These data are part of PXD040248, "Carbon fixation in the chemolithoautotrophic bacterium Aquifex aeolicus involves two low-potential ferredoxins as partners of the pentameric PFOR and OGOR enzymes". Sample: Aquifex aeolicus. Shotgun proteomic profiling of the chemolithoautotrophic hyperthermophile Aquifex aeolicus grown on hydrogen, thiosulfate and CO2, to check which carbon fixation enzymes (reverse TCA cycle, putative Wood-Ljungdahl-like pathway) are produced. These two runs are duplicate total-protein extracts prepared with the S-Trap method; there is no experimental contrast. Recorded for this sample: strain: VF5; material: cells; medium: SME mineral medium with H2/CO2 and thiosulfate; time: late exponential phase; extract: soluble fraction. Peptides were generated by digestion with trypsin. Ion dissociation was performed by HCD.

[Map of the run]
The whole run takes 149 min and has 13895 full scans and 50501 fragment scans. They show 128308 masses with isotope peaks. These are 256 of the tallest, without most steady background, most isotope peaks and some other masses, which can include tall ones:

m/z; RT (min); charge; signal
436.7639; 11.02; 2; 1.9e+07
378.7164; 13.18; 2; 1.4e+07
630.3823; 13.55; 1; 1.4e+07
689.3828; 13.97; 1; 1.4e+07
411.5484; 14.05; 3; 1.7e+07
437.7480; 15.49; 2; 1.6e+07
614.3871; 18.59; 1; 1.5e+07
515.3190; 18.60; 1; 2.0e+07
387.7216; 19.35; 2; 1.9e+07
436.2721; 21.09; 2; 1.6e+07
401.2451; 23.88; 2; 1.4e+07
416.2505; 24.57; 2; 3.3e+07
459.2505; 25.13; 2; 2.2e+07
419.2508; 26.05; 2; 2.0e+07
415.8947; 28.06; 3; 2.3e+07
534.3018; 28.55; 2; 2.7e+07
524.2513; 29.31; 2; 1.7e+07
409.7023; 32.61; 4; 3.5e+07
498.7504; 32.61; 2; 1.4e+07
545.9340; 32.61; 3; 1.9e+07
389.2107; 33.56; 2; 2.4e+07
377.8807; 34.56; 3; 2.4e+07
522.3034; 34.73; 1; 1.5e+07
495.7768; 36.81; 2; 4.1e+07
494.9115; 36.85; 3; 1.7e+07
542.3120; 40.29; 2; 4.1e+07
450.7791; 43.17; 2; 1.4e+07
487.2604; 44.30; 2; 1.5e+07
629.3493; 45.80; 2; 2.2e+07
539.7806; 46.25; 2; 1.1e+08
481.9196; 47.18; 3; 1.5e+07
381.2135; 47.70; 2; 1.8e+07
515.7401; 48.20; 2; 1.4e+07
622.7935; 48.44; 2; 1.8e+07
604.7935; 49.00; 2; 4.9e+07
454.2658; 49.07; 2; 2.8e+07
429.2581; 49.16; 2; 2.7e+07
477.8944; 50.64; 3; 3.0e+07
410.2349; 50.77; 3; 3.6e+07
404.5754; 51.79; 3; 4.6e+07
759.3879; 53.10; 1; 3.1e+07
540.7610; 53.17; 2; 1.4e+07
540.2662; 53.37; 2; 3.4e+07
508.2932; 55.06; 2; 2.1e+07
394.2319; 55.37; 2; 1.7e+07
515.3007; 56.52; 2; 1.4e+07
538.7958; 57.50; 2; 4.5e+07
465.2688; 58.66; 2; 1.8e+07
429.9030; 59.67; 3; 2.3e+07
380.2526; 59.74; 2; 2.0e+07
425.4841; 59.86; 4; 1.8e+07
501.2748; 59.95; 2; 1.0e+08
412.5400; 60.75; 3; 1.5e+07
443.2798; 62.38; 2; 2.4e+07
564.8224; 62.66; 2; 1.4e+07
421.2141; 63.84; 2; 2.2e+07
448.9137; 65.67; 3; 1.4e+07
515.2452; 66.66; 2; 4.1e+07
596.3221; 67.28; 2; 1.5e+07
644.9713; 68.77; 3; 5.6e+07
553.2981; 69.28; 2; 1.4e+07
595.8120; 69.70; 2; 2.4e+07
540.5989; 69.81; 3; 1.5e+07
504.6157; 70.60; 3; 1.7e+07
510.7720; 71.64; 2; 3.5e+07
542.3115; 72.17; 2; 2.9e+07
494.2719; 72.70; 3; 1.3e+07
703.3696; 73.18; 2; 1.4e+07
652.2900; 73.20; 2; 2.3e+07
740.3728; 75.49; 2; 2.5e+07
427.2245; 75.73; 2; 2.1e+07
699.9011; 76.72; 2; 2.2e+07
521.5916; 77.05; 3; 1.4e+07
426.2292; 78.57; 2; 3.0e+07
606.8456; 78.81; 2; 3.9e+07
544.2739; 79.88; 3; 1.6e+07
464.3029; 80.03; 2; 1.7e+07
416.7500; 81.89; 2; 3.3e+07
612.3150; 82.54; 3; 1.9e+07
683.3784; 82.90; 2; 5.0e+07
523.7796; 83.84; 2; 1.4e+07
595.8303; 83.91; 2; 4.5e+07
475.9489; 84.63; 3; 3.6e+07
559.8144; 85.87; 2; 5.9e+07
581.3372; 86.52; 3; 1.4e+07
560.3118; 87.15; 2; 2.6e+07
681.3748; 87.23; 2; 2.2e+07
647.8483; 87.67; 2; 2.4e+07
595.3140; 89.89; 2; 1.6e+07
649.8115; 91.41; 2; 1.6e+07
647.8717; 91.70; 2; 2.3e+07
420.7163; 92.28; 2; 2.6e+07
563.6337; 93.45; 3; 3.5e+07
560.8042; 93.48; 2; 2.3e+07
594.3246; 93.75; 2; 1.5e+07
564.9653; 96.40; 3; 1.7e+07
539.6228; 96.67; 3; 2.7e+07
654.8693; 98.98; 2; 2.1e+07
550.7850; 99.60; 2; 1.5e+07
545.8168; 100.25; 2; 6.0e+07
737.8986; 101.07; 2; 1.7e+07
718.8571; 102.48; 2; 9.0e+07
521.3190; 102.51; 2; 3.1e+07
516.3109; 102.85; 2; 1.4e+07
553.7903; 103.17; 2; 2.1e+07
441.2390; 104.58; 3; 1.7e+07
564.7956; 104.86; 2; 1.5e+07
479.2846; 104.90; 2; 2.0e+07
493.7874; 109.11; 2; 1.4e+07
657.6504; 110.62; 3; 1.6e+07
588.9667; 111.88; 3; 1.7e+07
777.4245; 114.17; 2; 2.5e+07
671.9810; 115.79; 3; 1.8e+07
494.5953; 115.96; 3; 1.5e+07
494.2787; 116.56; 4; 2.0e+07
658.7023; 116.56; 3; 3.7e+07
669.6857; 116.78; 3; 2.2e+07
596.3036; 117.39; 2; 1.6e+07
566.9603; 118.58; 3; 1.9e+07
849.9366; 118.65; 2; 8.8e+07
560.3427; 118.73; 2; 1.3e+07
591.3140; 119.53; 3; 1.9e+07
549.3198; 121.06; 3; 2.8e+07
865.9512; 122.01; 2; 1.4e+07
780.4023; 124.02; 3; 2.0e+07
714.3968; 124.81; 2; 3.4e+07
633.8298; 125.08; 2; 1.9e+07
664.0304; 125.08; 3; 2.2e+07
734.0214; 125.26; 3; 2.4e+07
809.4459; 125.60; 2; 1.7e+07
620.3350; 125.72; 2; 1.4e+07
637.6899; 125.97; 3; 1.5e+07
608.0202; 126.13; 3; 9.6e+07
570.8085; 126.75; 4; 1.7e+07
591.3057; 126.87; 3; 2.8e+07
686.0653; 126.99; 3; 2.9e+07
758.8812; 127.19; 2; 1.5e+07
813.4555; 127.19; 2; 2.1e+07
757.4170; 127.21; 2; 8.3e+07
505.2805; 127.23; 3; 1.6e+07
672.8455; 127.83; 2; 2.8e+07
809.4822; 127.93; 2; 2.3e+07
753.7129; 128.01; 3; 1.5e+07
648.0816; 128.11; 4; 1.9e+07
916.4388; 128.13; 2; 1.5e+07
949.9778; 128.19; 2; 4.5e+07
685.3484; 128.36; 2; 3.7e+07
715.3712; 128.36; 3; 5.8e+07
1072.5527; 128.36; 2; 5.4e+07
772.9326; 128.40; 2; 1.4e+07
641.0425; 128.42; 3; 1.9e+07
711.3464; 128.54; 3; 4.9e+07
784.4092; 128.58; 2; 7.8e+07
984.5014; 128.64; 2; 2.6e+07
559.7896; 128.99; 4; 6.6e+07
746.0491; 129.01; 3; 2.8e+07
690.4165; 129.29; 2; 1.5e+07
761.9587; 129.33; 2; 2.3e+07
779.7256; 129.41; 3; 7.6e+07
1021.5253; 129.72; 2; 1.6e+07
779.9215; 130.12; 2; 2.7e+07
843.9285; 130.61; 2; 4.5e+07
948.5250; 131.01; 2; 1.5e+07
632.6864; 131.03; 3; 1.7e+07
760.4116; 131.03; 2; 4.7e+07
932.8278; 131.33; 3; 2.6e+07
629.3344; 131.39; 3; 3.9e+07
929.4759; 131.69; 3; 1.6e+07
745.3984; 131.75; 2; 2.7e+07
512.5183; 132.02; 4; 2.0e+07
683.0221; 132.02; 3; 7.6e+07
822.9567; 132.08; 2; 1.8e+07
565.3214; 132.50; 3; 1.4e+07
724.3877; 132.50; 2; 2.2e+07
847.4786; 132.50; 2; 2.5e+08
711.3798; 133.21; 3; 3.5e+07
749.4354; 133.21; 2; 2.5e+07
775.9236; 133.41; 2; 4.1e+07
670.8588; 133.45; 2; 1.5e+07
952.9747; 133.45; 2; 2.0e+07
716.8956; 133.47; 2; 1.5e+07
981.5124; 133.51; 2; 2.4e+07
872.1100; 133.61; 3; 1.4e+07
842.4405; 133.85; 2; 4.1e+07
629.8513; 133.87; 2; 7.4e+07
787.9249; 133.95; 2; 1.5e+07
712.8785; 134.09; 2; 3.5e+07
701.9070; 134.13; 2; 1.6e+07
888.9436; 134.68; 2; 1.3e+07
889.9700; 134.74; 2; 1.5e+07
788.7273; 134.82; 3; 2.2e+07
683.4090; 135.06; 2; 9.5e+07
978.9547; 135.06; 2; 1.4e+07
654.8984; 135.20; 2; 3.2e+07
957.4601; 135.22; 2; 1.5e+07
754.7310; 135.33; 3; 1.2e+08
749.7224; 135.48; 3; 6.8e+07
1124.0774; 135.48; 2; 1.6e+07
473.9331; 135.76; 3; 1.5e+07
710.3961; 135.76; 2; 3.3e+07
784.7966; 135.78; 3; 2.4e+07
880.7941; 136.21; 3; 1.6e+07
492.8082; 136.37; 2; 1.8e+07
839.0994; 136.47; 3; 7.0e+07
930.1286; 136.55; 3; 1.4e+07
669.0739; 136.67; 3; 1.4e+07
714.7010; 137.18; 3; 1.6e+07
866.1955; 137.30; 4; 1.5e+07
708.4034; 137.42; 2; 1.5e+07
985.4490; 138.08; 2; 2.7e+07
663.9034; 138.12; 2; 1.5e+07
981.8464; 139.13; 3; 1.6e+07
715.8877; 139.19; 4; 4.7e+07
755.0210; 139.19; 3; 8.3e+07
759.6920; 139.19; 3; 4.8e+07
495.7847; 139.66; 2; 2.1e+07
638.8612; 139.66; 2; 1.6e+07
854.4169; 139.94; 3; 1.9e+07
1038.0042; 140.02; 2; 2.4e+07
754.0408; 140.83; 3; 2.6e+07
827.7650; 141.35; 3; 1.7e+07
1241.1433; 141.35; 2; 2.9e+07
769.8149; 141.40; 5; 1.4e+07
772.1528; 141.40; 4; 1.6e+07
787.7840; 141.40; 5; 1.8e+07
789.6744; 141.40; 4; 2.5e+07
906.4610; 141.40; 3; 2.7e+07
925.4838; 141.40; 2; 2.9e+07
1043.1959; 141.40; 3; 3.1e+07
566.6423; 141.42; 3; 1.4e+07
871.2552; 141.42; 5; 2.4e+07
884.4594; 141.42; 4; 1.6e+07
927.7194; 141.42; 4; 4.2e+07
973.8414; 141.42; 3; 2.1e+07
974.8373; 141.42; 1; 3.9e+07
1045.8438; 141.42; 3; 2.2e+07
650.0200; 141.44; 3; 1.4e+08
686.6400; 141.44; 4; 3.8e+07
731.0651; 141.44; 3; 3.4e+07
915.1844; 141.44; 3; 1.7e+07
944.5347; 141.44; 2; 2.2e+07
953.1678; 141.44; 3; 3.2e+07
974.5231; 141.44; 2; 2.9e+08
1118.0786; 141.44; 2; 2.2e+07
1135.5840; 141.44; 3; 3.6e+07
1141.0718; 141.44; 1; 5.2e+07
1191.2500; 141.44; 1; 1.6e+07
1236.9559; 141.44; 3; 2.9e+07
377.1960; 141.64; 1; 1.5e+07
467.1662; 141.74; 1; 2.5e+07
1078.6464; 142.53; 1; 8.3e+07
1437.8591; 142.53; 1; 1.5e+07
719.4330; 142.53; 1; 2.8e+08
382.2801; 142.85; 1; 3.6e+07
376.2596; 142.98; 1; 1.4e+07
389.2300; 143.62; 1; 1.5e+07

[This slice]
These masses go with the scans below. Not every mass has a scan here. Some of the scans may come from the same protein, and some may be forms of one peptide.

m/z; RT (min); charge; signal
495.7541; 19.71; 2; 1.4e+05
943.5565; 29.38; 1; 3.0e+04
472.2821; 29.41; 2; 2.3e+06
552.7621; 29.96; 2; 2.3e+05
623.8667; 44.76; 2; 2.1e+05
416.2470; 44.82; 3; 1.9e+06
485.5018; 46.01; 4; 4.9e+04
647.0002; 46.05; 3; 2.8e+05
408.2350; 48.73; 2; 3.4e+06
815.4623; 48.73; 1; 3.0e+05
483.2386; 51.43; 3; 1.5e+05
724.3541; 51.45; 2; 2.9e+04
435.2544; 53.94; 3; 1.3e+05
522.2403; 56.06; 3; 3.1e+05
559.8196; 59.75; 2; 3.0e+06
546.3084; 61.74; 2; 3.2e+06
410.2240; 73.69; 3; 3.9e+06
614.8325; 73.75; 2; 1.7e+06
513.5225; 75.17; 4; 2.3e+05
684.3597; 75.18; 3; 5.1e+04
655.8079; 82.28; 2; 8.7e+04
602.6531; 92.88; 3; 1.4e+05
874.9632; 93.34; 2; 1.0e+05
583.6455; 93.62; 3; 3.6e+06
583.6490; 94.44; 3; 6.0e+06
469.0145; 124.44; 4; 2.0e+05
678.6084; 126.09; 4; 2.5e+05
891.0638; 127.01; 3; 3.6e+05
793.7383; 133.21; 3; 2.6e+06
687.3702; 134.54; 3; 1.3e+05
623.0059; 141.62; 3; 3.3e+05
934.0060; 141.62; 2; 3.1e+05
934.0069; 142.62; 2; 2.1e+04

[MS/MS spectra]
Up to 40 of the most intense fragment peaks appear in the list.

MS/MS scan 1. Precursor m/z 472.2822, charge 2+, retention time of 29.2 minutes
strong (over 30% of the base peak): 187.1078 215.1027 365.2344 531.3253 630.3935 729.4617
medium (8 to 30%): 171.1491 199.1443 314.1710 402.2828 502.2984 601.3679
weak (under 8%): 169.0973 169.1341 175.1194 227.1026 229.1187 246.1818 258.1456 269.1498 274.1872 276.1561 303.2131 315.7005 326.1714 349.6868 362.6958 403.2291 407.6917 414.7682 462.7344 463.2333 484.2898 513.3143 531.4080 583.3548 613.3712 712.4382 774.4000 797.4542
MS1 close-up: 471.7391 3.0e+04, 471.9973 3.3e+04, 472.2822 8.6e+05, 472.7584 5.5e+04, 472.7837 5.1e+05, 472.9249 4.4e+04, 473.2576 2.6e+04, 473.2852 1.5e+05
Plausible peptides:
* DVVVEVRK (99%)
What each peak is: 171.1491 VV-CO internal | 187.1078 a2 | 199.1443 VV internal | 215.1027 b2 | 229.1187 VE internal | 303.2131 y2 | 314.1710 b3 | 315.7005 y5++ | 365.2344 y6++ | 402.2828 y3 | 414.7682 y7++ | 484.2898 VEVR internal | 513.3143 y4-H2O | 531.3253 y4 | 613.3712 y5-NH3 | 630.3935 y5 | 712.4382 y6-NH3 | 729.4617 y6 | 797.4542 b7

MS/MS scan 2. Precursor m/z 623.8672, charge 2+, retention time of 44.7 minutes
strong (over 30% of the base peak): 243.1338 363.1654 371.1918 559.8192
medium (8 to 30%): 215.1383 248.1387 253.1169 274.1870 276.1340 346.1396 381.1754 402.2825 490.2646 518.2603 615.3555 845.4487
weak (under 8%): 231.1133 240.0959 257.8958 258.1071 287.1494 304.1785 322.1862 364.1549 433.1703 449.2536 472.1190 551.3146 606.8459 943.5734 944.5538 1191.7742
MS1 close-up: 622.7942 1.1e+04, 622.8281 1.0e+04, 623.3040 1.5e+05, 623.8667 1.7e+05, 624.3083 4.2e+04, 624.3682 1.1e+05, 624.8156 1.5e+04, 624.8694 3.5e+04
Plausible peptides:
* FRDVVVEVRK (60%)
* another sequence or form (40%)
What each peak is: 287.1494 b2-NH3 | 304.1785 b2 | 402.2825 y3 | 615.3555 precursor-NH3++ | 845.4487 b7 | 943.5734 y8

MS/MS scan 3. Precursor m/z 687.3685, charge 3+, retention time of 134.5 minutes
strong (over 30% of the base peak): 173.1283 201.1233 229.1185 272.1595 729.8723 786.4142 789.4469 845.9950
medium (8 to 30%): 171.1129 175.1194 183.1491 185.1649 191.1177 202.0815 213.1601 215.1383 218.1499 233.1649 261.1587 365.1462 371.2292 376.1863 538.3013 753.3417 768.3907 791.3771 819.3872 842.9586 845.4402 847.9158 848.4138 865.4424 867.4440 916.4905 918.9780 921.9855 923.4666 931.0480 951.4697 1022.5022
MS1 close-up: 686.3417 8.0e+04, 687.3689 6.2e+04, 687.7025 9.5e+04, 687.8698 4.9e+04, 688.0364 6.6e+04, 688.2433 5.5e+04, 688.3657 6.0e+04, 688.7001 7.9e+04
Plausible peptides:
* DIFLIGIDRDEEAIEIAK (90%)
What each peak is: 201.1233 a2 | 218.1499 y2 | 229.1185 b2 | 376.1863 b3 | 729.8723 y13++ | 786.4142 y14++ | 842.9586 y15++ | 865.4424 b15++ | 916.4905 y16++ | 921.9855 b16++

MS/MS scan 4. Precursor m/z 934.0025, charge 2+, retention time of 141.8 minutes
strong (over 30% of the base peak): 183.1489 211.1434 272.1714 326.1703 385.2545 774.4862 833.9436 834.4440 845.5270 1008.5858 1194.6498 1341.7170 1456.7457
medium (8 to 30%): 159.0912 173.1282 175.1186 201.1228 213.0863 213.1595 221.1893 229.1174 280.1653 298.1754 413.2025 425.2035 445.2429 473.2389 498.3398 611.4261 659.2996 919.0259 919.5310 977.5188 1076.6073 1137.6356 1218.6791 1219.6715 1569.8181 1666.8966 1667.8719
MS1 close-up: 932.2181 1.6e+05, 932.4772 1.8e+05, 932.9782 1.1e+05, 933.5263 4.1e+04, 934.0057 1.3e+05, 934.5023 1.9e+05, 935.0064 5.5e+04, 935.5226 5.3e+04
Plausible peptides:
* ISPLDFGEYAYLLIPR (99%)
What each peak is: 173.1282 a2 | 175.1186 y1 | 183.1489 PL-CO internal | 201.1228 b2 | 211.1434 PL internal | 229.1174 LD internal | 272.1714 y2 | 280.1653 b3-H2O | 298.1754 b3 | 326.1703 PLD internal | 385.2545 y3 | 413.2025 SPLD internal | 473.2389 PLDF internal | 498.3398 y4 | 611.4261 y5 | 659.2996 PLDFGE internal | 774.4862 y6 | 833.9436 y14++ | 834.4440 y14++ iso1 | 845.5270 y7 | 1008.5858 y8 | 1137.6356 y9 | 1194.6498 y10 | 1341.7170 y11 | 1456.7457 y12 | 1569.8181 y13

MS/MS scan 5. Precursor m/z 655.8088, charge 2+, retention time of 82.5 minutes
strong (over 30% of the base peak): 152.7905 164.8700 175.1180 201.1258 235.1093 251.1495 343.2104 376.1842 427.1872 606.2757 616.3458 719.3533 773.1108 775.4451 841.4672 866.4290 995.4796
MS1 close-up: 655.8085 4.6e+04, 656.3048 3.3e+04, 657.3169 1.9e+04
Plausible peptides:
* ESVEFLTEN[+0.9840]GGK (80%)
* another sequence or form (20%)
What each peak is: 376.1842 y4 | 427.1872 b4-H2O | 606.2757 y6 | 719.3533 y7 | 866.4290 y8 | 995.4796 y9

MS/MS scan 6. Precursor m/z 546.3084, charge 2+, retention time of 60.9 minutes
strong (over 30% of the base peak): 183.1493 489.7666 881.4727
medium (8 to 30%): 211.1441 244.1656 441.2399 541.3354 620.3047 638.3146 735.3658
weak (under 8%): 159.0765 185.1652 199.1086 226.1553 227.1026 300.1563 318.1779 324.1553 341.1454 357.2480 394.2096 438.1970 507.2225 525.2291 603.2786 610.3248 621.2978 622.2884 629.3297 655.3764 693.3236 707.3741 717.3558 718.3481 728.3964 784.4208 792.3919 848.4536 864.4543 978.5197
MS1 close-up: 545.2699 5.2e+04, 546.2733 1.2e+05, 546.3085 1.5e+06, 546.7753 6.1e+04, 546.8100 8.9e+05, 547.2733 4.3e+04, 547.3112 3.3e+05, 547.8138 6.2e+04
Plausible peptides:
* LPPENPSLPK (99%)
What each peak is: 183.1493 a2 | 199.1086 PE-CO internal | 211.1441 b2 | 226.1553 y2-H2O | 227.1026 PE internal | 244.1656 y2 | 324.1553 PPE internal | 341.1454 PEN internal | 357.2480 y3 | 438.1970 PPEN internal | 441.2399 y8++ | 489.7666 y9++ | 525.2291 PENPS internal | 541.3354 y5 | 638.3146 PENPSL internal | 655.3764 y6 | 707.3741 a7 | 717.3558 b7-H2O | 735.3658 b7 | 784.4208 y7 | 848.4536 b8 | 864.4543 y8-NH3 | 881.4727 y8 | 978.5197 y9

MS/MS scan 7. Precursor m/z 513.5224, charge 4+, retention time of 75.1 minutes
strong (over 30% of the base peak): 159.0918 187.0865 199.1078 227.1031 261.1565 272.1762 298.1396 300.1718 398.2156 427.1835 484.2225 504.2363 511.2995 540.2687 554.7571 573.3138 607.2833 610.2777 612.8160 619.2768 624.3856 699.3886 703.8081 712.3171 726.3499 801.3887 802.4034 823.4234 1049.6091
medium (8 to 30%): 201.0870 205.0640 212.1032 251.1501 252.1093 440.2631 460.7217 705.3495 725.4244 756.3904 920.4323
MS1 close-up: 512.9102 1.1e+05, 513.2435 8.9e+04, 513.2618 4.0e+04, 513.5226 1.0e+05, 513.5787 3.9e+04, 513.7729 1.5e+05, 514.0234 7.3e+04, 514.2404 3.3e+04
Plausible peptides:
* PEAEINPNHPNLTILHNK (99%)
What each peak is: 199.1078 a2 | 227.1031 b2 | 261.1565 y2 | 298.1396 b3 | 398.2156 y3 | 427.1835 b4 | 511.2995 y4 | 540.2687 b5 | 607.2833 b11++ | 624.3856 y5 | 699.3886 y12++ | 705.3495 b13-H2O++ | 725.4244 y6 | 1049.6091 y9

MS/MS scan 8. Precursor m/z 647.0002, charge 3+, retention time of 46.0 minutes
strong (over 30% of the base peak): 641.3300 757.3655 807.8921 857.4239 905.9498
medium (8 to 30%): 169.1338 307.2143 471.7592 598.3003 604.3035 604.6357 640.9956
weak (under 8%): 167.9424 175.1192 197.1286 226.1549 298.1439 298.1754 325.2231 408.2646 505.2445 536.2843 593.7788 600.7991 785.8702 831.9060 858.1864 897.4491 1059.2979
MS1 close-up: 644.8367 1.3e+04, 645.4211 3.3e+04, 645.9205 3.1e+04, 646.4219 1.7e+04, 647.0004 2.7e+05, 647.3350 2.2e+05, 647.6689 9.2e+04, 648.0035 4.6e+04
Plausible peptides:
* KPVTPSEEEIRENPASR (99%)
What each peak is: 169.1338 PV-CO internal | 175.1192 y1 | 197.1286 PV internal | 226.1549 b2 | 298.1754 PVT internal | 307.2143 b3-H2O | 325.2231 b3 | 408.2646 b4-H2O | 471.7592 y8++ | 536.2843 y9++ | 600.7991 y10++ | 604.3035 y16+++ | 604.6357 y16+++ iso1 | 640.9956 precursor-H2O+++ | 641.3300 precursor-NH3+++ | 757.3655 y13++ | 807.8921 y14++ | 857.4239 y15++ | 905.9498 y16++

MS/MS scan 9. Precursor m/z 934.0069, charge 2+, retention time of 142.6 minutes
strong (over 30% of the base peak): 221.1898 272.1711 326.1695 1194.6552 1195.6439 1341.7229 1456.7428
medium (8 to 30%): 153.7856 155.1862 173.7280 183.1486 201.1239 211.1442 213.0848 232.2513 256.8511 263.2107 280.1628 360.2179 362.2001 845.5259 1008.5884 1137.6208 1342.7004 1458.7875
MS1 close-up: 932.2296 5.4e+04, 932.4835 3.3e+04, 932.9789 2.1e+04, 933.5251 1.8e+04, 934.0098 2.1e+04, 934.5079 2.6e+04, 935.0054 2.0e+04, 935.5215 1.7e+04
Same precursor as scan 4. Recurring here: that scan's b2, y2, y7, y8, y10, y11 and y12.
Plausible peptides:
* ISPLDFGEYAYLLIPR (99%)
What each peak is: 183.1486 PL-CO internal | 201.1239 b2 | 211.1442 PL internal | 272.1711 y2 | 280.1628 b3-H2O | 326.1695 PLD internal | 845.5259 y7 | 1008.5884 y8 | 1194.6552 y10 | 1341.7229 y11 | 1456.7428 y12

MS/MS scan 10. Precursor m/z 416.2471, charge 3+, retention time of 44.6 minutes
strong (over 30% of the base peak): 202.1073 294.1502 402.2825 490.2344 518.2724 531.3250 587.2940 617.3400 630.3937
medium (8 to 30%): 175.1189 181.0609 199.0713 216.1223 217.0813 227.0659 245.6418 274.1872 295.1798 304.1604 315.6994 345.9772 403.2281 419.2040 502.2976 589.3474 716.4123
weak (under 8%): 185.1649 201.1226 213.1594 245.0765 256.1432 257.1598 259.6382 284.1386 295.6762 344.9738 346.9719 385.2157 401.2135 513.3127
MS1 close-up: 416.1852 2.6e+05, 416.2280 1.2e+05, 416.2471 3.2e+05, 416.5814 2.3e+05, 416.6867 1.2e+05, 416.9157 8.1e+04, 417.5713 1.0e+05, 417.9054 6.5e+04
Relative to scan 1, the neutral mass is about 303.17 Da heavier. Shared peaks include scan 1's y3, y4, y5 and y5++. Moved by the same mass: that scan's b2 to 518.2724 (b4 here), b3 to 617.3400 (b5 here).
Plausible peptides:
* FRDVVVEVRK (99%)
What each peak is: 257.1598 y4-H2O++ | 259.6382 b4++ | 315.6994 y5++ | 402.2825 y3 | 419.2040 b3 | 513.3127 y4-H2O | 518.2724 b4 | 531.3250 y4 | 589.3474 a5 | 617.3400 b5 | 630.3937 y5 | 716.4123 b6

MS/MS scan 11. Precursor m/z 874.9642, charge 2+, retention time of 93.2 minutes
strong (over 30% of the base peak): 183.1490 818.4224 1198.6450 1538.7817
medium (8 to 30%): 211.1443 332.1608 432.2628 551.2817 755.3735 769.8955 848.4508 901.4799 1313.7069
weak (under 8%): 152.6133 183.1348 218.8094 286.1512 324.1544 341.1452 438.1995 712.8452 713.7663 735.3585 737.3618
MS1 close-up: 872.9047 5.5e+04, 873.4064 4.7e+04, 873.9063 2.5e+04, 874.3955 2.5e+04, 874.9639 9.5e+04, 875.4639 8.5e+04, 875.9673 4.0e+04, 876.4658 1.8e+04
Relative to scan 6, this peptide measures about 657.31 Da heavier. Recurring here: scan 6's b2 and b8. Shifted by that mass, divided by the ion's charge: that scan's y2 to 901.4799 (y7 here), y5 to 1198.6450 (y10 here), y8 to 1538.7817 (y13 here), y8++ to 769.8955 (y13++ here), y9++ to 818.4224 (y14++ here).
Plausible peptides:
* LPPENPSLPKEDWVK (90%)
What each peak is: 183.1490 a2 | 211.1443 b2 | 324.1544 PPE internal | 341.1452 PEN internal | 432.2628 y3 | 438.1995 PPEN internal | 551.2817 b5 | 755.3735 PKEDWV internal | 769.8955 y13++ | 818.4224 y14++ | 848.4508 b8 | 901.4799 y7 | 1198.6450 y10 | 1538.7817 y13

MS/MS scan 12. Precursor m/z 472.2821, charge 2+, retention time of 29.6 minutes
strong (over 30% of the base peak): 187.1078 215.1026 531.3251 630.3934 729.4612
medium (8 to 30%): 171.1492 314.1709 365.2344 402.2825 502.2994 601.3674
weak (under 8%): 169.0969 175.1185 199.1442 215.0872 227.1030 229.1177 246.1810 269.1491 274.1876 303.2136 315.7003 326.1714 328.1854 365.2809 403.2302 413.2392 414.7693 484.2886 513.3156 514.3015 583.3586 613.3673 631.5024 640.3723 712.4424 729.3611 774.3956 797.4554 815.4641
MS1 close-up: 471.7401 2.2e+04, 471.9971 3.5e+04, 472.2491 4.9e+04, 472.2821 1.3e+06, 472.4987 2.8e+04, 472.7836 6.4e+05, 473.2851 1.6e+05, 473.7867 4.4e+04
The same precursor as scan 1 and at about the same time. Shared peaks include that scan's y2, y3, y4, y5, y5++, y6, y6++ and y7++.
Plausible peptides:
* DVVVEVRK (99%)
What each peak is: 171.1492 VV-CO internal | 187.1078 a2 | 199.1442 VV internal | 215.1026 b2 | 229.1177 VE internal | 303.2136 y2 | 314.1709 b3 | 315.7003 y5++ | 328.1854 VVE internal | 365.2344 y6++ | 402.2825 y3 | 413.2392 b4 | 414.7693 y7++ | 484.2886 VEVR internal | 513.3156 y4-H2O | 514.3015 y4-NH3 | 531.3251 y4 | 613.3673 y5-NH3 | 630.3934 y5 | 729.4612 y6 | 797.4554 b7

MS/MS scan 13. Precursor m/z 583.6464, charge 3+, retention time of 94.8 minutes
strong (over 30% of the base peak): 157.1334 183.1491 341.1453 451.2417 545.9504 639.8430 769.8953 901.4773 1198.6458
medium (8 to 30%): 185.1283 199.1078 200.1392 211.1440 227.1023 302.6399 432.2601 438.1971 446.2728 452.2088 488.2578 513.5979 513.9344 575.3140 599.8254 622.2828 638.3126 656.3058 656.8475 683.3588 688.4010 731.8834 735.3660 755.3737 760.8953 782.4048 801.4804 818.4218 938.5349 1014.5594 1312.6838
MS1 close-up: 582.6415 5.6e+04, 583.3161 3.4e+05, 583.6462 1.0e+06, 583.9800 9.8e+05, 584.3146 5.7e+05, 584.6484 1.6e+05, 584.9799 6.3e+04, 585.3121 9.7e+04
Same neutral mass as scan 11, at another charge, but 2 min later. Recurring here: scan 11's b2, y3, y7, y10, y13++ and y14++.
Plausible peptides:
* LPPENPSLPKEDWVK (99%)
What each peak is: 183.1491 a2 | 199.1078 PE-CO internal | 211.1440 b2 | 227.1023 PE internal | 341.1453 PEN internal | 432.2601 y3 | 438.1971 PPEN internal | 451.2417 y7++ | 513.5979 y13+++ | 513.9344 y13+++ iso1 | 545.9504 y14+++ | 599.8254 y10++ | 622.2828 PPENPS internal | 638.3126 PENPSL internal | 656.3058 PKEDW internal | 656.8475 y11++ | 735.3660 b7 | 755.3737 PKEDWV internal | 760.8953 y13-H2O++ | 769.8953 y13++ | 818.4218 y14++ | 901.4773 y7 | 1014.5594 y8 | 1198.6458 y10 | 1312.6838 y11
Likely co-fragmented peptide: AITPSPNEHILEGITR/3 at m/z 583.32, with 185.1283 b2 | 446.2728 y4 | 575.3140 y5 | 688.4010 y6 | 801.4804 y7 | 938.5349 y8

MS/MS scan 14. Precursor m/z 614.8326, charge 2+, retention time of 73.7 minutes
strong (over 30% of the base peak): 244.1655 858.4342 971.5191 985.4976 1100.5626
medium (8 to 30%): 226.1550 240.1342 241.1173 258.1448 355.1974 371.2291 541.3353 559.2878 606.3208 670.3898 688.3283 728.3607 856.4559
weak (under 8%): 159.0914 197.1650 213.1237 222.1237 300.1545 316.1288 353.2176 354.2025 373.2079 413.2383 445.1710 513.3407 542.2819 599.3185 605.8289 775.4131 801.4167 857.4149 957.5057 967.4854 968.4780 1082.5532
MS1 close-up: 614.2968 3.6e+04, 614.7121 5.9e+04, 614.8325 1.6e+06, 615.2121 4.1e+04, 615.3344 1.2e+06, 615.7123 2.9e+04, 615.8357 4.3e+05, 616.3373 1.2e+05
Plausible peptides:
* KELGIEWEPK (99%)
What each peak is: 159.0914 immonium W | 226.1550 y2-H2O | 240.1342 b2-H2O | 241.1173 b2-NH3 | 244.1655 y2 | 258.1448 b2 | 300.1545 ELG internal | 316.1288 EW internal | 353.2176 b3-H2O | 354.2025 b3-NH3 | 355.1974 y3-H2O | 371.2291 b3 | 373.2079 y3 | 413.2383 ELGI internal | 445.1710 EWE internal | 513.3407 a5 | 541.3353 b5 | 559.2878 y4 | 605.8289 precursor-H2O++ | 606.3208 precursor-NH3++ | 688.3283 y5 | 801.4167 y6 | 856.4559 b7 | 858.4342 y7 | 957.5057 a8 | 967.4854 b8-H2O | 968.4780 b8-NH3 | 971.5191 y8 | 985.4976 b8 | 1082.5532 b9 | 1100.5626 y9

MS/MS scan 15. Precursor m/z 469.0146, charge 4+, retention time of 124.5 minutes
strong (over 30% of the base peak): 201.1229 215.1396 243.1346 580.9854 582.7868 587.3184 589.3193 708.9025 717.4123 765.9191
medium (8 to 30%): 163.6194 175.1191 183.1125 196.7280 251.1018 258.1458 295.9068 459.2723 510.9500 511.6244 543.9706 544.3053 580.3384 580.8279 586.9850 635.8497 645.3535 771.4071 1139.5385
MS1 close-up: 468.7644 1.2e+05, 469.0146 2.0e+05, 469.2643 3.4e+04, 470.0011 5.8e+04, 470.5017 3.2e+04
Plausible peptides:
* IEVNKELESLKEALEK via the M+1 peak (99%)
What each peak is: 183.1125 SL-H2O internal | 201.1229 SL internal | 215.1396 a2 | 243.1346 b2 | 258.1458 y2-H2O | 459.2723 y8++ | 510.9500 y13+++ | 543.9706 y14+++ | 544.3053 y14+++ iso1 | 580.3384 y10++ | 586.9850 y15+++ | 587.3184 y15+++ iso1 | 589.3193 y5 | 635.8497 y11-H2O++ | 708.9025 y12++ | 717.4123 y6 | 765.9191 y13++

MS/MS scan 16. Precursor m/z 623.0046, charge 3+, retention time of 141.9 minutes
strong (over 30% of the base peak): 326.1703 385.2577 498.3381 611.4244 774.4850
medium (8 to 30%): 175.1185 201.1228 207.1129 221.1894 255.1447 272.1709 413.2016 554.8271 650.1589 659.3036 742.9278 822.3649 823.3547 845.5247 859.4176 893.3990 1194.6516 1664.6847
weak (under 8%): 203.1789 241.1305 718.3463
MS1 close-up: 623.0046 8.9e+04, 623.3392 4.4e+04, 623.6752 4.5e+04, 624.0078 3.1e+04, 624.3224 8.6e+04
The same neutral mass as scan 4, at another charge and at about the same time. Shared peaks include scan 4's y1, y2, y3, y4, y5, y6, y7 and y10.
Plausible peptides:
* ISPLDFGEYAYLLIPR (99%)
What each peak is: 175.1185 y1 | 201.1228 b2 | 255.1447 y2-NH3 | 272.1709 y2 | 326.1703 PLD internal | 385.2577 y3 | 413.2016 SPLD internal | 498.3381 y4 | 611.4244 y5 | 659.3036 PLDFGE internal | 774.4850 y6 | 845.5247 y7 | 859.4176 b8 | 1194.6516 y10

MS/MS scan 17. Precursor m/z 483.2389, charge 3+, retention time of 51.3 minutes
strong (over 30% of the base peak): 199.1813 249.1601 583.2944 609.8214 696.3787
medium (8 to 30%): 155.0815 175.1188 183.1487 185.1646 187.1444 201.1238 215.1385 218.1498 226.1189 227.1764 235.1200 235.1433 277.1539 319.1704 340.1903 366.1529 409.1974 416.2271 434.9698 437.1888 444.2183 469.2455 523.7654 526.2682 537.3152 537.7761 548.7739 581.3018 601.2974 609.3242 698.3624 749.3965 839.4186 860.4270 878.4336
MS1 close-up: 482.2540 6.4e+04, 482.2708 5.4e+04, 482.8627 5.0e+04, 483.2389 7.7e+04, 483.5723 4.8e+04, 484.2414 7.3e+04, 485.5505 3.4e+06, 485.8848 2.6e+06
Plausible peptides:
* IYVDC[+57.0215]TLGGGGHAK (90%)
What each peak is: 201.1238 y2-NH3 | 218.1498 y2 | 249.1601 a2 | 277.1539 b2 | 469.2455 y5 | 526.2682 y6 | 583.2944 y7 | 696.3787 y8

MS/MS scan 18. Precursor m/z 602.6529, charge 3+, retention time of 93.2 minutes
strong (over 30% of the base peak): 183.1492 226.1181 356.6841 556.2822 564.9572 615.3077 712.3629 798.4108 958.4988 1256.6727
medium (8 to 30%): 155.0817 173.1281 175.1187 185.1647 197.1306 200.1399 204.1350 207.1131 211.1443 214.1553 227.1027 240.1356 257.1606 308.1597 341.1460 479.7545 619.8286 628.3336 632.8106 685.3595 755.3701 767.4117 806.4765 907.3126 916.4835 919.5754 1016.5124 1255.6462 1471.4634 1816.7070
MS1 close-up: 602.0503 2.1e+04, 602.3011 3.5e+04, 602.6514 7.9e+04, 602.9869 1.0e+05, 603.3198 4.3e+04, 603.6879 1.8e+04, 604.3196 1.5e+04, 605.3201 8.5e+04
Plausible peptides:
* LPPENPSLPKEDWVK[+57.0215] (25%)
* LPPENPSLPKED[+57.0215]WVK (5%)
* another sequence or form (70%)
Positional isomers that this scan does not fully resolve.
What each peak is for the leading candidate: 183.1492 a2 | 204.1350 y1 | 211.1443 b2 | 341.1460 PEN internal | 479.7545 y7++ | 564.9572 y14+++ | 619.8286 y10-NH3++ | 628.3336 y10++ | 685.3595 y11++ | 755.3701 PKEDWV internal | 798.4108 y13++ | 958.4988 y7

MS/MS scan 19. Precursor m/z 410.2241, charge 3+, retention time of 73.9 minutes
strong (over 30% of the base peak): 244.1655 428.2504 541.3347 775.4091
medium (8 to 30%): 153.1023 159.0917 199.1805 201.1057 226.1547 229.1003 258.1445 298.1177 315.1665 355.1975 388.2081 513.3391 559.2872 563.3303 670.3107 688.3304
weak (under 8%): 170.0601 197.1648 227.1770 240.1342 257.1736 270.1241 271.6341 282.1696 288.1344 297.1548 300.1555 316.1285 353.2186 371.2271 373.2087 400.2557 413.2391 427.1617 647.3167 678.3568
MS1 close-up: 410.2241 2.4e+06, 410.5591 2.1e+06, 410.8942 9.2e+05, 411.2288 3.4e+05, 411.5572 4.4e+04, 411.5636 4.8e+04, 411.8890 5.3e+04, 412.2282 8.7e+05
The same neutral mass as scan 14, in a different charge state and at about the same time. The peaks in common include scan 14's b2, b3, b5, y2, y3, y4 and y5.
Plausible peptides:
* KELGIEWEPK (99%)
What each peak is: 159.0917 immonium W | 226.1547 y2-H2O | 240.1342 b2-H2O | 244.1655 y2 | 258.1445 b2 | 271.6341 y4-NH3++ | 288.1344 EW-CO internal | 298.1177 EW-H2O internal | 300.1555 ELG internal | 316.1285 EW internal | 353.2186 b3-H2O | 355.1975 y3-H2O | 371.2271 b3 | 373.2087 y3 | 400.2557 a4 | 413.2391 ELGI internal | 428.2504 b4 | 513.3391 a5 | 541.3347 b5 | 559.2872 y4 | 688.3304 y5

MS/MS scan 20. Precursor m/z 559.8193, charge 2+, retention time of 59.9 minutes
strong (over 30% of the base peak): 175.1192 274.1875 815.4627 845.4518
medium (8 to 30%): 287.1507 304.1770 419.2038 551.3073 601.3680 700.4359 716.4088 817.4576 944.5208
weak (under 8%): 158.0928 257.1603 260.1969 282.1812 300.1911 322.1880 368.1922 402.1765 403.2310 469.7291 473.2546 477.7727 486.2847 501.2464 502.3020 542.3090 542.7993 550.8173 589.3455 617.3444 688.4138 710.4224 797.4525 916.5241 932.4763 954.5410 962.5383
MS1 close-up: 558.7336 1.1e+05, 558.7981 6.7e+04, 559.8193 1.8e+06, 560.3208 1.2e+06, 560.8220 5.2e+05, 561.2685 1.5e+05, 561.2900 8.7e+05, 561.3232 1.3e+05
Compared with scan 10, this peptide measures about 128.10 Da lighter. Recurring here: scan 10's b3, b5 and b6. Shifted by that mass: scan 10's y3 to 274.1875 (y2 here), y4 to 403.2310 (y3 here), y5 to 502.3020 (y4 here).
Plausible peptides:
* FRDVVVEVR (99%)
What each peak is: 158.0928 y1-NH3 | 175.1192 y1 | 257.1603 y2-NH3 | 274.1875 y2 | 287.1507 b2-NH3 | 304.1770 b2 | 402.1765 b3-NH3 | 403.2310 y3 | 419.2038 b3 | 477.7727 y8-NH3++ | 486.2847 y8++ | 501.2464 b4-NH3 | 502.3020 y4 | 550.8173 precursor-H2O++ | 551.3073 precursor-NH3++ | 589.3455 a5 | 601.3680 y5 | 617.3444 b5 | 688.4138 a6 | 700.4359 y6 | 716.4088 b6 | 797.4525 y7-H2O | 815.4627 y7 | 817.4576 a7 | 845.4518 b7 | 916.5241 a8 | 944.5208 b8 | 954.5410 y8-NH3

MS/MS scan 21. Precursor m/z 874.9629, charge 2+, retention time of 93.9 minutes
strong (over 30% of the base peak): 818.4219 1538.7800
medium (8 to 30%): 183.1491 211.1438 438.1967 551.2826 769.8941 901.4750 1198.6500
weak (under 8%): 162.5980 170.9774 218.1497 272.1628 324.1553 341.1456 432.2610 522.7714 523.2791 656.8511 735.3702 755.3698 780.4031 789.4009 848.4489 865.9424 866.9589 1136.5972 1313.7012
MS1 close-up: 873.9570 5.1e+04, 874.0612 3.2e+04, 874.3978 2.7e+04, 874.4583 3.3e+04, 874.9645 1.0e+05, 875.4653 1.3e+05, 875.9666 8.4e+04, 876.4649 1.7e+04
Same precursor as scan 11. Shared peaks include scan 11's b5, b8, y3, y7, y10, y13, y13++ and y14++.
Plausible peptides:
* LPPENPSLPKEDWVK (99%)
What each peak is: 183.1491 a2 | 211.1438 b2 | 324.1553 PPE internal | 341.1456 PEN internal | 432.2610 y3 | 438.1967 PPEN internal | 551.2826 b5 | 656.8511 y11++ | 735.3702 b7 | 755.3698 PKEDWV internal | 769.8941 y13++ | 818.4219 y14++ | 848.4489 b8 | 901.4750 y7 | 1198.6500 y10 | 1538.7800 y13

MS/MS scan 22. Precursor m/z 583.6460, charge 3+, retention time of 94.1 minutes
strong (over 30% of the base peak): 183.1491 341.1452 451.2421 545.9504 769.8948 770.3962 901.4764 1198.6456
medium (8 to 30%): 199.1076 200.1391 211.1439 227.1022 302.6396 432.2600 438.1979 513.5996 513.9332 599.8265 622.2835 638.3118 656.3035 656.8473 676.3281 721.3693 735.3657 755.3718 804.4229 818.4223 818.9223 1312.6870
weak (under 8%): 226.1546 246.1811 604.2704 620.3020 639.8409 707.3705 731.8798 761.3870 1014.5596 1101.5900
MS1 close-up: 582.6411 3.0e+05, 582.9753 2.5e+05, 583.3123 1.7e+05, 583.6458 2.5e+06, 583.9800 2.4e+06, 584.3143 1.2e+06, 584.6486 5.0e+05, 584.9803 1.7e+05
Same precursor as scan 13. Recurring here: that scan's y10, y10++, y11, y11++, y13++, y13+++, y14++ and y14+++.
Plausible peptides:
* LPPENPSLPKEDWVK (99%)
What each peak is: 183.1491 a2 | 199.1076 PE-CO internal | 211.1439 b2 | 226.1546 PK internal | 227.1022 PE internal | 246.1811 y2 | 341.1452 PEN internal | 432.2600 y3 | 438.1979 PPEN internal | 451.2421 y7++ | 513.5996 y13+++ | 513.9332 y13+++ iso1 | 545.9504 y14+++ | 599.8265 y10++ | 622.2835 PPENPS internal | 638.3118 PENPSL internal | 656.3035 PKEDW internal | 656.8473 y11++ | 676.3281 y5 | 707.3705 a7 | 721.3693 y12++ | 735.3657 b7 | 755.3718 PKEDWV internal | 761.3870 y13-NH3++ | 769.8948 y13++ | 770.3962 y13++ iso1 | 804.4229 y6 | 818.4223 y14++ | 818.9223 y14++ iso1 | 901.4764 y7 | 1014.5596 y8 | 1101.5900 y9 | 1198.6456 y10 | 1312.6870 y11

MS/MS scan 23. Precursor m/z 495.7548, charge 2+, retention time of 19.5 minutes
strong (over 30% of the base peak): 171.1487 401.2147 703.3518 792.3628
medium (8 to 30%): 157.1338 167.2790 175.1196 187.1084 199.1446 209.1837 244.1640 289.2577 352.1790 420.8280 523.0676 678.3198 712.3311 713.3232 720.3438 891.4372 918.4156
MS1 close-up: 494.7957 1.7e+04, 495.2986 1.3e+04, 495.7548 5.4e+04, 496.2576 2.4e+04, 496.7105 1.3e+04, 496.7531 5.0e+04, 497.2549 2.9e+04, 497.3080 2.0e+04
Plausible peptides:
* VVNNYPER (99%)
What each peak is: 171.1487 a2 | 175.1196 y1 | 199.1446 b2 | 401.2147 y3 | 678.3198 y5 | 792.3628 y6 | 891.4372 y7

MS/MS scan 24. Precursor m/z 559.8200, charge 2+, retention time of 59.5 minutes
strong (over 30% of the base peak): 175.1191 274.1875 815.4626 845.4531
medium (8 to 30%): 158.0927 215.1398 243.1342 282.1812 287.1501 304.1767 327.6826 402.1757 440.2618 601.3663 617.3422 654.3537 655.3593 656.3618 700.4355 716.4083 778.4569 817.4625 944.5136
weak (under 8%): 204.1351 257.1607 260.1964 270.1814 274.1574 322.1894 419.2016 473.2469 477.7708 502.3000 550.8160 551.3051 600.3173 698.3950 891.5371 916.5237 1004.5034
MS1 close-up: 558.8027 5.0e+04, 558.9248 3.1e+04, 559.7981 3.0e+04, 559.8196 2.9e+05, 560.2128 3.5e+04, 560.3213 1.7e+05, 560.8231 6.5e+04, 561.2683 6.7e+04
The same precursor as scan 20 and at about the same time. The peaks in common include scan 20's b7, b8, y1, y2, y4, y5, y6 and y7.
Plausible peptides:
* FRDVVVEVR (99%)
What each peak is: 158.0927 y1-NH3 | 175.1191 y1 | 257.1607 y2-NH3 | 274.1875 y2 | 287.1501 b2-NH3 | 304.1767 b2 | 402.1757 b3-NH3 | 419.2016 b3 | 477.7708 y8-NH3++ | 502.3000 y4 | 550.8160 precursor-H2O++ | 551.3051 precursor-NH3++ | 600.3173 b5-NH3 | 601.3663 y5 | 617.3422 b5 | 698.3950 b6-H2O | 700.4355 y6 | 716.4083 b6 | 815.4626 y7 | 817.4625 a7 | 845.4531 b7 | 916.5237 a8 | 944.5136 b8

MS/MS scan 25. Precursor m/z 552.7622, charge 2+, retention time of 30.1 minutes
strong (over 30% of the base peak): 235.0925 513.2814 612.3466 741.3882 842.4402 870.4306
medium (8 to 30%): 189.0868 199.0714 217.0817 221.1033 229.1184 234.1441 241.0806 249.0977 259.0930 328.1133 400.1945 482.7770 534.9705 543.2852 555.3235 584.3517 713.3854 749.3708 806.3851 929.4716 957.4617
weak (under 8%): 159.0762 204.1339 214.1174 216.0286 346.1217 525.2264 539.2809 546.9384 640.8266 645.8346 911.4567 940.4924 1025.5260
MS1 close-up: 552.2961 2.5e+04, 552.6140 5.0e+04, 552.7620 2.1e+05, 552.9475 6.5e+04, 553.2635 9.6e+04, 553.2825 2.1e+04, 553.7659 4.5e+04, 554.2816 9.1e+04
Plausible peptides:
* [+57.0215]-RGEIVEESE (45%)
* RGE[+57.0215]IVEESE (25%)
* another sequence or form (30%)
Positional isomers that this scan does not fully resolve.
What each peak is for the leading candidate: 217.0817 y2-H2O | 229.1184 VE internal | 235.0925 y2 | 241.0806 EE-H2O internal | 259.0930 EE internal | 346.1217 y3-H2O | 400.1945 b3 | 513.2814 b4 | 584.3517 a5 | 612.3466 b5 | 741.3882 b6 | 842.4402 a7 | 870.4306 b7 | 929.4716 a8 | 957.4617 b8

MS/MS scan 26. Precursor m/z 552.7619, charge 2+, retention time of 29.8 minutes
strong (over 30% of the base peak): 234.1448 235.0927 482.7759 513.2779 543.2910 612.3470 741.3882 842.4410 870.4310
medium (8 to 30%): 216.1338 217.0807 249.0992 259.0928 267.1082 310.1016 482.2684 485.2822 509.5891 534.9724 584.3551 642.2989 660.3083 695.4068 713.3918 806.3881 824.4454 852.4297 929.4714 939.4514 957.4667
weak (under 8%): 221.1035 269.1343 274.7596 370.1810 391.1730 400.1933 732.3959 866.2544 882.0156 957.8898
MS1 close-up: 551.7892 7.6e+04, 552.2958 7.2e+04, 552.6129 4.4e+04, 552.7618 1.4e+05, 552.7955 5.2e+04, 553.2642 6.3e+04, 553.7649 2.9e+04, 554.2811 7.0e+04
Plausible peptides:
* RGE[+57.0215]IVEESE (40%)
* [+57.0215]-RGEIVEESE (30%)
* another sequence or form (30%)
Positional isomers that this scan does not fully resolve.
What each peak is for the leading candidate: 217.0807 y2-H2O | 235.0927 y2 | 259.0928 EE internal | 400.1933 b3 | 485.2822 a4 | 513.2779 b4 | 584.3551 a5 | 612.3470 b5 | 713.3918 a6 | 741.3882 b6 | 842.4410 a7 | 870.4310 b7 | 929.4714 a8 | 939.4514 b8-H2O | 957.4667 b8

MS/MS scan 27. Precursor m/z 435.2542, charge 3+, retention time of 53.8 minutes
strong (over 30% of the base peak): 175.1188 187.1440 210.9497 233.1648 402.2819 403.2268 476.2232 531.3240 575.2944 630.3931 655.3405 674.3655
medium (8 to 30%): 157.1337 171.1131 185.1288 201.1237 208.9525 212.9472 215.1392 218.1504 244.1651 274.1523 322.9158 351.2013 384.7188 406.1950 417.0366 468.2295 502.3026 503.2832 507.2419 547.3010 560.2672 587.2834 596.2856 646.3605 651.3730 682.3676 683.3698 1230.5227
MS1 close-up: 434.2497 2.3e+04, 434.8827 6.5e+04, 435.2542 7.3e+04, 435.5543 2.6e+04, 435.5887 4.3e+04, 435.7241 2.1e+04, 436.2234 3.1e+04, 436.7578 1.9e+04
Compared with scan 10, this peptide measures about 57.02 Da heavier. The peaks in common include that scan's y3, y4 and y5. Shifted by that mass: that scan's b3 to 476.2232, b4 to 575.2944, b5 to 674.3655.
Plausible peptides:
* FRD[+57.0215]VVVEVRK (60%)
* [+57.0215]-FRDVVVEVRK (10%)
* another sequence or form (30%)
Positional isomers that this scan does not fully resolve.
What each peak is for the leading candidate: 402.2819 y3 | 476.2232 b3 | 531.3240 y4 | 547.3010 a4 | 575.2944 b4 | 630.3931 y5 | 674.3655 b5

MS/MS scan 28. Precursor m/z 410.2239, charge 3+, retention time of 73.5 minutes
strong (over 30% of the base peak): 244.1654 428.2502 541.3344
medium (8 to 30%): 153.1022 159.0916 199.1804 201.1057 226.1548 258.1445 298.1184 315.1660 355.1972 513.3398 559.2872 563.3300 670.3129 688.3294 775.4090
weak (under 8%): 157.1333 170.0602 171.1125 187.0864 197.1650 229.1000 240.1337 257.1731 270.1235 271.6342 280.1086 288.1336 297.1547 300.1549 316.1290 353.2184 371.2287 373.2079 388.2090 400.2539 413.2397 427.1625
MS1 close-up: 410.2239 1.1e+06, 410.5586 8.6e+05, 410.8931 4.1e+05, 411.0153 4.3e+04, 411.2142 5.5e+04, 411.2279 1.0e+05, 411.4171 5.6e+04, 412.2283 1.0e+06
Same precursor as scan 19 and at about the same time. Recurring here: that scan's b2, b3, b4, b5, y2, y3, y4 and y5.
Plausible peptides:
* KELGIEWEPK (99%)
What each peak is: 159.0916 immonium W | 171.1125 LG internal | 226.1548 y2-H2O | 240.1337 b2-H2O | 244.1654 y2 | 258.1445 b2 | 271.6342 y4-NH3++ | 288.1336 EW-CO internal | 298.1184 EW-H2O internal | 300.1549 ELG internal | 316.1290 EW internal | 353.2184 b3-H2O | 355.1972 y3-H2O | 371.2287 b3 | 373.2079 y3 | 400.2539 a4 | 413.2397 ELGI internal | 428.2502 b4 | 513.3398 a5 | 541.3344 b5 | 559.2872 y4 | 670.3129 y5-H2O | 688.3294 y5

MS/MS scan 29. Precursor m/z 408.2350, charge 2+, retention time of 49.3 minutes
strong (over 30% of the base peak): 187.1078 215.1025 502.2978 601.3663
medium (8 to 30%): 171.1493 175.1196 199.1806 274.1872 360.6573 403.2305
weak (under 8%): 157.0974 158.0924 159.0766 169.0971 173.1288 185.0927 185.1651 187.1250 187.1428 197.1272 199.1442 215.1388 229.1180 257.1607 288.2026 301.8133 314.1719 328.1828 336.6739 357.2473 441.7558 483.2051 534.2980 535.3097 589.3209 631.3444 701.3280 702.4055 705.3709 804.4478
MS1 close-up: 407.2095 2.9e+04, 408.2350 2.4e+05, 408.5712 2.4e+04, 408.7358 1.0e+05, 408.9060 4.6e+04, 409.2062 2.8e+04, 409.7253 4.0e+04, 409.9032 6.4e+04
Relative to scan 12, this peptide measures about 128.09 Da lighter. The peaks in common include scan 12's b2 and b3. Shifted by that mass: scan 12's y2 to 175.1196 (y1 here), y3 to 274.1872 (y2 here), y4 to 403.2305 (y3 here), y5 to 502.2978 (y4 here), y6 to 601.3663 (y5 here).
Plausible peptides:
* DVVVEVR (99%)
What each peak is: 158.0924 y1-NH3 | 171.1493 VV-CO internal | 175.1196 y1 | 187.1078 a2 | 199.1442 VV internal | 215.1025 b2 | 229.1180 VE internal | 257.1607 y2-NH3 | 274.1872 y2 | 314.1719 b3 | 403.2305 y3 | 502.2978 y4 | 601.3663 y5

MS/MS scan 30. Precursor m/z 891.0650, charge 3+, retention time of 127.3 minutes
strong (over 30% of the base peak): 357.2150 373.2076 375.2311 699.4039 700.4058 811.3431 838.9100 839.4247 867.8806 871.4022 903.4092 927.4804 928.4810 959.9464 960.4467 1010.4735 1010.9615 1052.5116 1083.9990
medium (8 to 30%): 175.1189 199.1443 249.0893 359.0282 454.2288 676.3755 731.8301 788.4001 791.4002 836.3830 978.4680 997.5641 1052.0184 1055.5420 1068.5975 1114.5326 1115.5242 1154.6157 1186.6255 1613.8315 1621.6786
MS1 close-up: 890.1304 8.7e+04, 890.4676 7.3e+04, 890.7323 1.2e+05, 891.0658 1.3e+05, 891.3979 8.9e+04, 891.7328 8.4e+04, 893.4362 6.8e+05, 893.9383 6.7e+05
Plausible peptides:
* AGTNC[+57.0215]FTIALC[+57.0215]AEM[+15.9949]GHEDAMVSLR via the M+1 peak (90%)
What each peak is: 175.1189 y1 | 375.2311 y3 | 676.3755 y6 | 791.4002 y7 | 811.3431 y14++ | 867.8806 y15++ | 871.4022 y16-CH4SO++ | 903.4092 y16++ | 959.9464 y17++ | 960.4467 y17++ iso1 | 978.4680 y18-CH4SO++ | 1010.4735 y18++ | 1083.9990 y19++ | 1114.5326 y10 | 1621.6786 y14

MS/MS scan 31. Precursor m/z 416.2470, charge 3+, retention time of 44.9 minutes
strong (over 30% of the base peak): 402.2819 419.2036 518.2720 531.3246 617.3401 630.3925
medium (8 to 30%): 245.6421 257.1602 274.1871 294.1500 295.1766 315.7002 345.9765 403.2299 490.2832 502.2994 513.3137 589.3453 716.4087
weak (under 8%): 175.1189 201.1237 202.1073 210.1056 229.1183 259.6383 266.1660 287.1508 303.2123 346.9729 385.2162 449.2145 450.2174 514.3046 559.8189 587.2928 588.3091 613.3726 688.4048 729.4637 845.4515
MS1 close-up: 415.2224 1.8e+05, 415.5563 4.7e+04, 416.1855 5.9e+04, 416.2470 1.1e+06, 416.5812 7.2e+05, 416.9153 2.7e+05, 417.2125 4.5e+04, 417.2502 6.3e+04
Same precursor as scan 10 and at about the same time. Recurring here: scan 10's b4, b4++, b5, b6, y3, y4, y5 and y5++.
Plausible peptides:
* FRDVVVEVRK (99%)
What each peak is: 201.1237 VE-CO internal | 210.1056 b3++ | 229.1183 VE internal | 257.1602 y4-H2O++ | 259.6383 b4++ | 266.1660 y4++ | 287.1508 b2-NH3 | 303.2123 y2 | 315.7002 y5++ | 385.2162 EVR internal | 402.2819 y3 | 419.2036 b3 | 513.3137 y4-H2O | 518.2720 b4 | 531.3246 y4 | 589.3453 a5 | 613.3726 y5-NH3 | 617.3401 b5 | 630.3925 y5 | 716.4087 b6 | 729.4637 y6 | 845.4515 b7

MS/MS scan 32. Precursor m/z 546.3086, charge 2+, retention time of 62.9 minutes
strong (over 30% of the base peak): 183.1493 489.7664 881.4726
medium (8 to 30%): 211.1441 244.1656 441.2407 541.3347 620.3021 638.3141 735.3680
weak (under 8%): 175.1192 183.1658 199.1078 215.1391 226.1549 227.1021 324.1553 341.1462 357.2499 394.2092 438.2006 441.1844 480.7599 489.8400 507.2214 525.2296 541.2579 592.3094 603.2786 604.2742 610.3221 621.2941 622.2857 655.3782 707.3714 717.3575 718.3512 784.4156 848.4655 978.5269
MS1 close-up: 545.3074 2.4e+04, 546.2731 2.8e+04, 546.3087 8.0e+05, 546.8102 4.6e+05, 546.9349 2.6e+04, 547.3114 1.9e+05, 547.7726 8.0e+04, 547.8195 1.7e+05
The same precursor as scan 6, but 2 min later. Recurring here: that scan's y3, y5, y6, y7, y8, y8++, y9 and y9++.
Plausible peptides:
* LPPENPSLPK (99%)
What each peak is: 183.1493 a2 | 199.1078 PE-CO internal | 211.1441 b2 | 226.1549 y2-H2O | 227.1021 PE internal | 244.1656 y2 | 324.1553 PPE internal | 341.1462 PEN internal | 357.2499 y3 | 438.2006 PPEN internal | 441.2407 y8++ | 480.7599 y9-H2O++ | 489.7664 y9++ | 525.2296 PENPS internal | 541.3347 y5 | 622.2857 PPENPS internal | 638.3141 PENPSL internal | 655.3782 y6 | 707.3714 a7 | 717.3575 b7-H2O | 735.3680 b7 | 784.4156 y7 | 881.4726 y8 | 978.5269 y9

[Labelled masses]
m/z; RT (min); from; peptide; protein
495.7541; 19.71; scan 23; VVNNYPER; rsmH
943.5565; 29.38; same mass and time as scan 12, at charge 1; DVVVEVRK; 2-oxoglutarate:ferredoxin oxidoreductase (O67228)
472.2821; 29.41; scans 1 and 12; DVVVEVRK; 2-oxoglutarate:ferredoxin oxidoreductase (O67228)
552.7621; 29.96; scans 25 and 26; [+57.0215]-RGEIVEESE (only a guess); 2-oxoglutarate:ferredoxin oxidoreductase (O67228), if the peptide is right
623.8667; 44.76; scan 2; FRDVVVEVRK (uncertain); 2-oxoglutarate:ferredoxin oxidoreductase (O67228), if the peptide is right
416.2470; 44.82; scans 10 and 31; FRDVVVEVRK; 2-oxoglutarate:ferredoxin oxidoreductase (O67228)
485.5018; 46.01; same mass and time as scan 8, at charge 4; KPVTPSEEEIRENPASR; rsmH
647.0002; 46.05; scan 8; KPVTPSEEEIRENPASR; rsmH
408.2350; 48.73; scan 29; DVVVEVR; 2-oxoglutarate:ferredoxin oxidoreductase (O67228)
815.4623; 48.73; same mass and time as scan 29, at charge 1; DVVVEVR; 2-oxoglutarate:ferredoxin oxidoreductase (O67228)
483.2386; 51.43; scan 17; IYVDC[+57.0215]TLGGGGHAK; rsmH
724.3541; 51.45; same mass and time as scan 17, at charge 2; IYVDC[+57.0215]TLGGGGHAK; rsmH
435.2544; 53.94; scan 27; FRD[+57.0215]VVVEVRK (uncertain); 2-oxoglutarate:ferredoxin oxidoreductase (O67228), if the peptide is right
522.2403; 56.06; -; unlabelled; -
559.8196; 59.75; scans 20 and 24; FRDVVVEVR; 2-oxoglutarate:ferredoxin oxidoreductase (O67228)
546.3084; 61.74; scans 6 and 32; LPPENPSLPK; 2-oxoglutarate:ferredoxin oxidoreductase (O67228)
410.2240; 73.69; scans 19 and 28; KELGIEWEPK; 2-oxoglutarate:ferredoxin oxidoreductase (O67228)
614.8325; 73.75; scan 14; KELGIEWEPK; 2-oxoglutarate:ferredoxin oxidoreductase (O67228)
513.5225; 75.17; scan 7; PEAEINPNHPNLTILHNK; 2-oxoglutarate:ferredoxin oxidoreductase (O67228)
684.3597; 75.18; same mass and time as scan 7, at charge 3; PEAEINPNHPNLTILHNK; 2-oxoglutarate:ferredoxin oxidoreductase (O67228)
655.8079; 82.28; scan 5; ESVEFLTEN[+0.9840]GGK (uncertain); rsmH, if the peptide is right
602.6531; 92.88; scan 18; LPPENPSLPKEDWVK[+57.0215] (only a guess); 2-oxoglutarate:ferredoxin oxidoreductase (O67228), if the peptide is right
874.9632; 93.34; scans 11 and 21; LPPENPSLPKEDWVK; 2-oxoglutarate:ferredoxin oxidoreductase (O67228)
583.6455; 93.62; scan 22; LPPENPSLPKEDWVK; 2-oxoglutarate:ferredoxin oxidoreductase (O67228)
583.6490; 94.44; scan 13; LPPENPSLPKEDWVK; 2-oxoglutarate:ferredoxin oxidoreductase (O67228)
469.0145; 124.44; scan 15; IEVNKELESLKEALEK via the M+1 peak; rsmH
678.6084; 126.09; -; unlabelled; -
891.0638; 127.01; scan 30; AGTNC[+57.0215]FTIALC[+57.0215]AEM[+15.9949]GHEDAMVSLR via the M+1 peak; 2-oxoglutarate:ferredoxin oxidoreductase (O67228)
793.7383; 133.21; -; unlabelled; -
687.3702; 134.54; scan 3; DIFLIGIDRDEEAIEIAK; rsmH
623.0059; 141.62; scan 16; ISPLDFGEYAYLLIPR; 2-oxoglutarate:ferredoxin oxidoreductase (O67228)
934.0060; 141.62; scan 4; ISPLDFGEYAYLLIPR; 2-oxoglutarate:ferredoxin oxidoreductase (O67228)
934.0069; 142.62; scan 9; ISPLDFGEYAYLLIPR; 2-oxoglutarate:ferredoxin oxidoreductase (O67228)

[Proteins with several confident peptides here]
- Scans 1, 4, 6, 7, 9, 10, 11, 12, 13, 14, 16, 19, 20, 21, 22, 24, 28, 29, 30, 31 and 32: 10 peptides of 2-oxoglutarate:ferredoxin oxidoreductase (aq_1166, O67228). These scans cover residues 113-130, 153-176 and 186-235 of its 244 residues. Scans 2, 18, 25, 26 and 27 may belong here too.
- Scans 3, 8, 15, 17 and 23: 5 peptides of Ribosomal RNA small subunit methyltransferase H (rsmH, O67721). These scans cover residues 24-37, 45-62, 137-144, 210-225 and 268-284 of its 294 residues. Scan 5 may belong here too.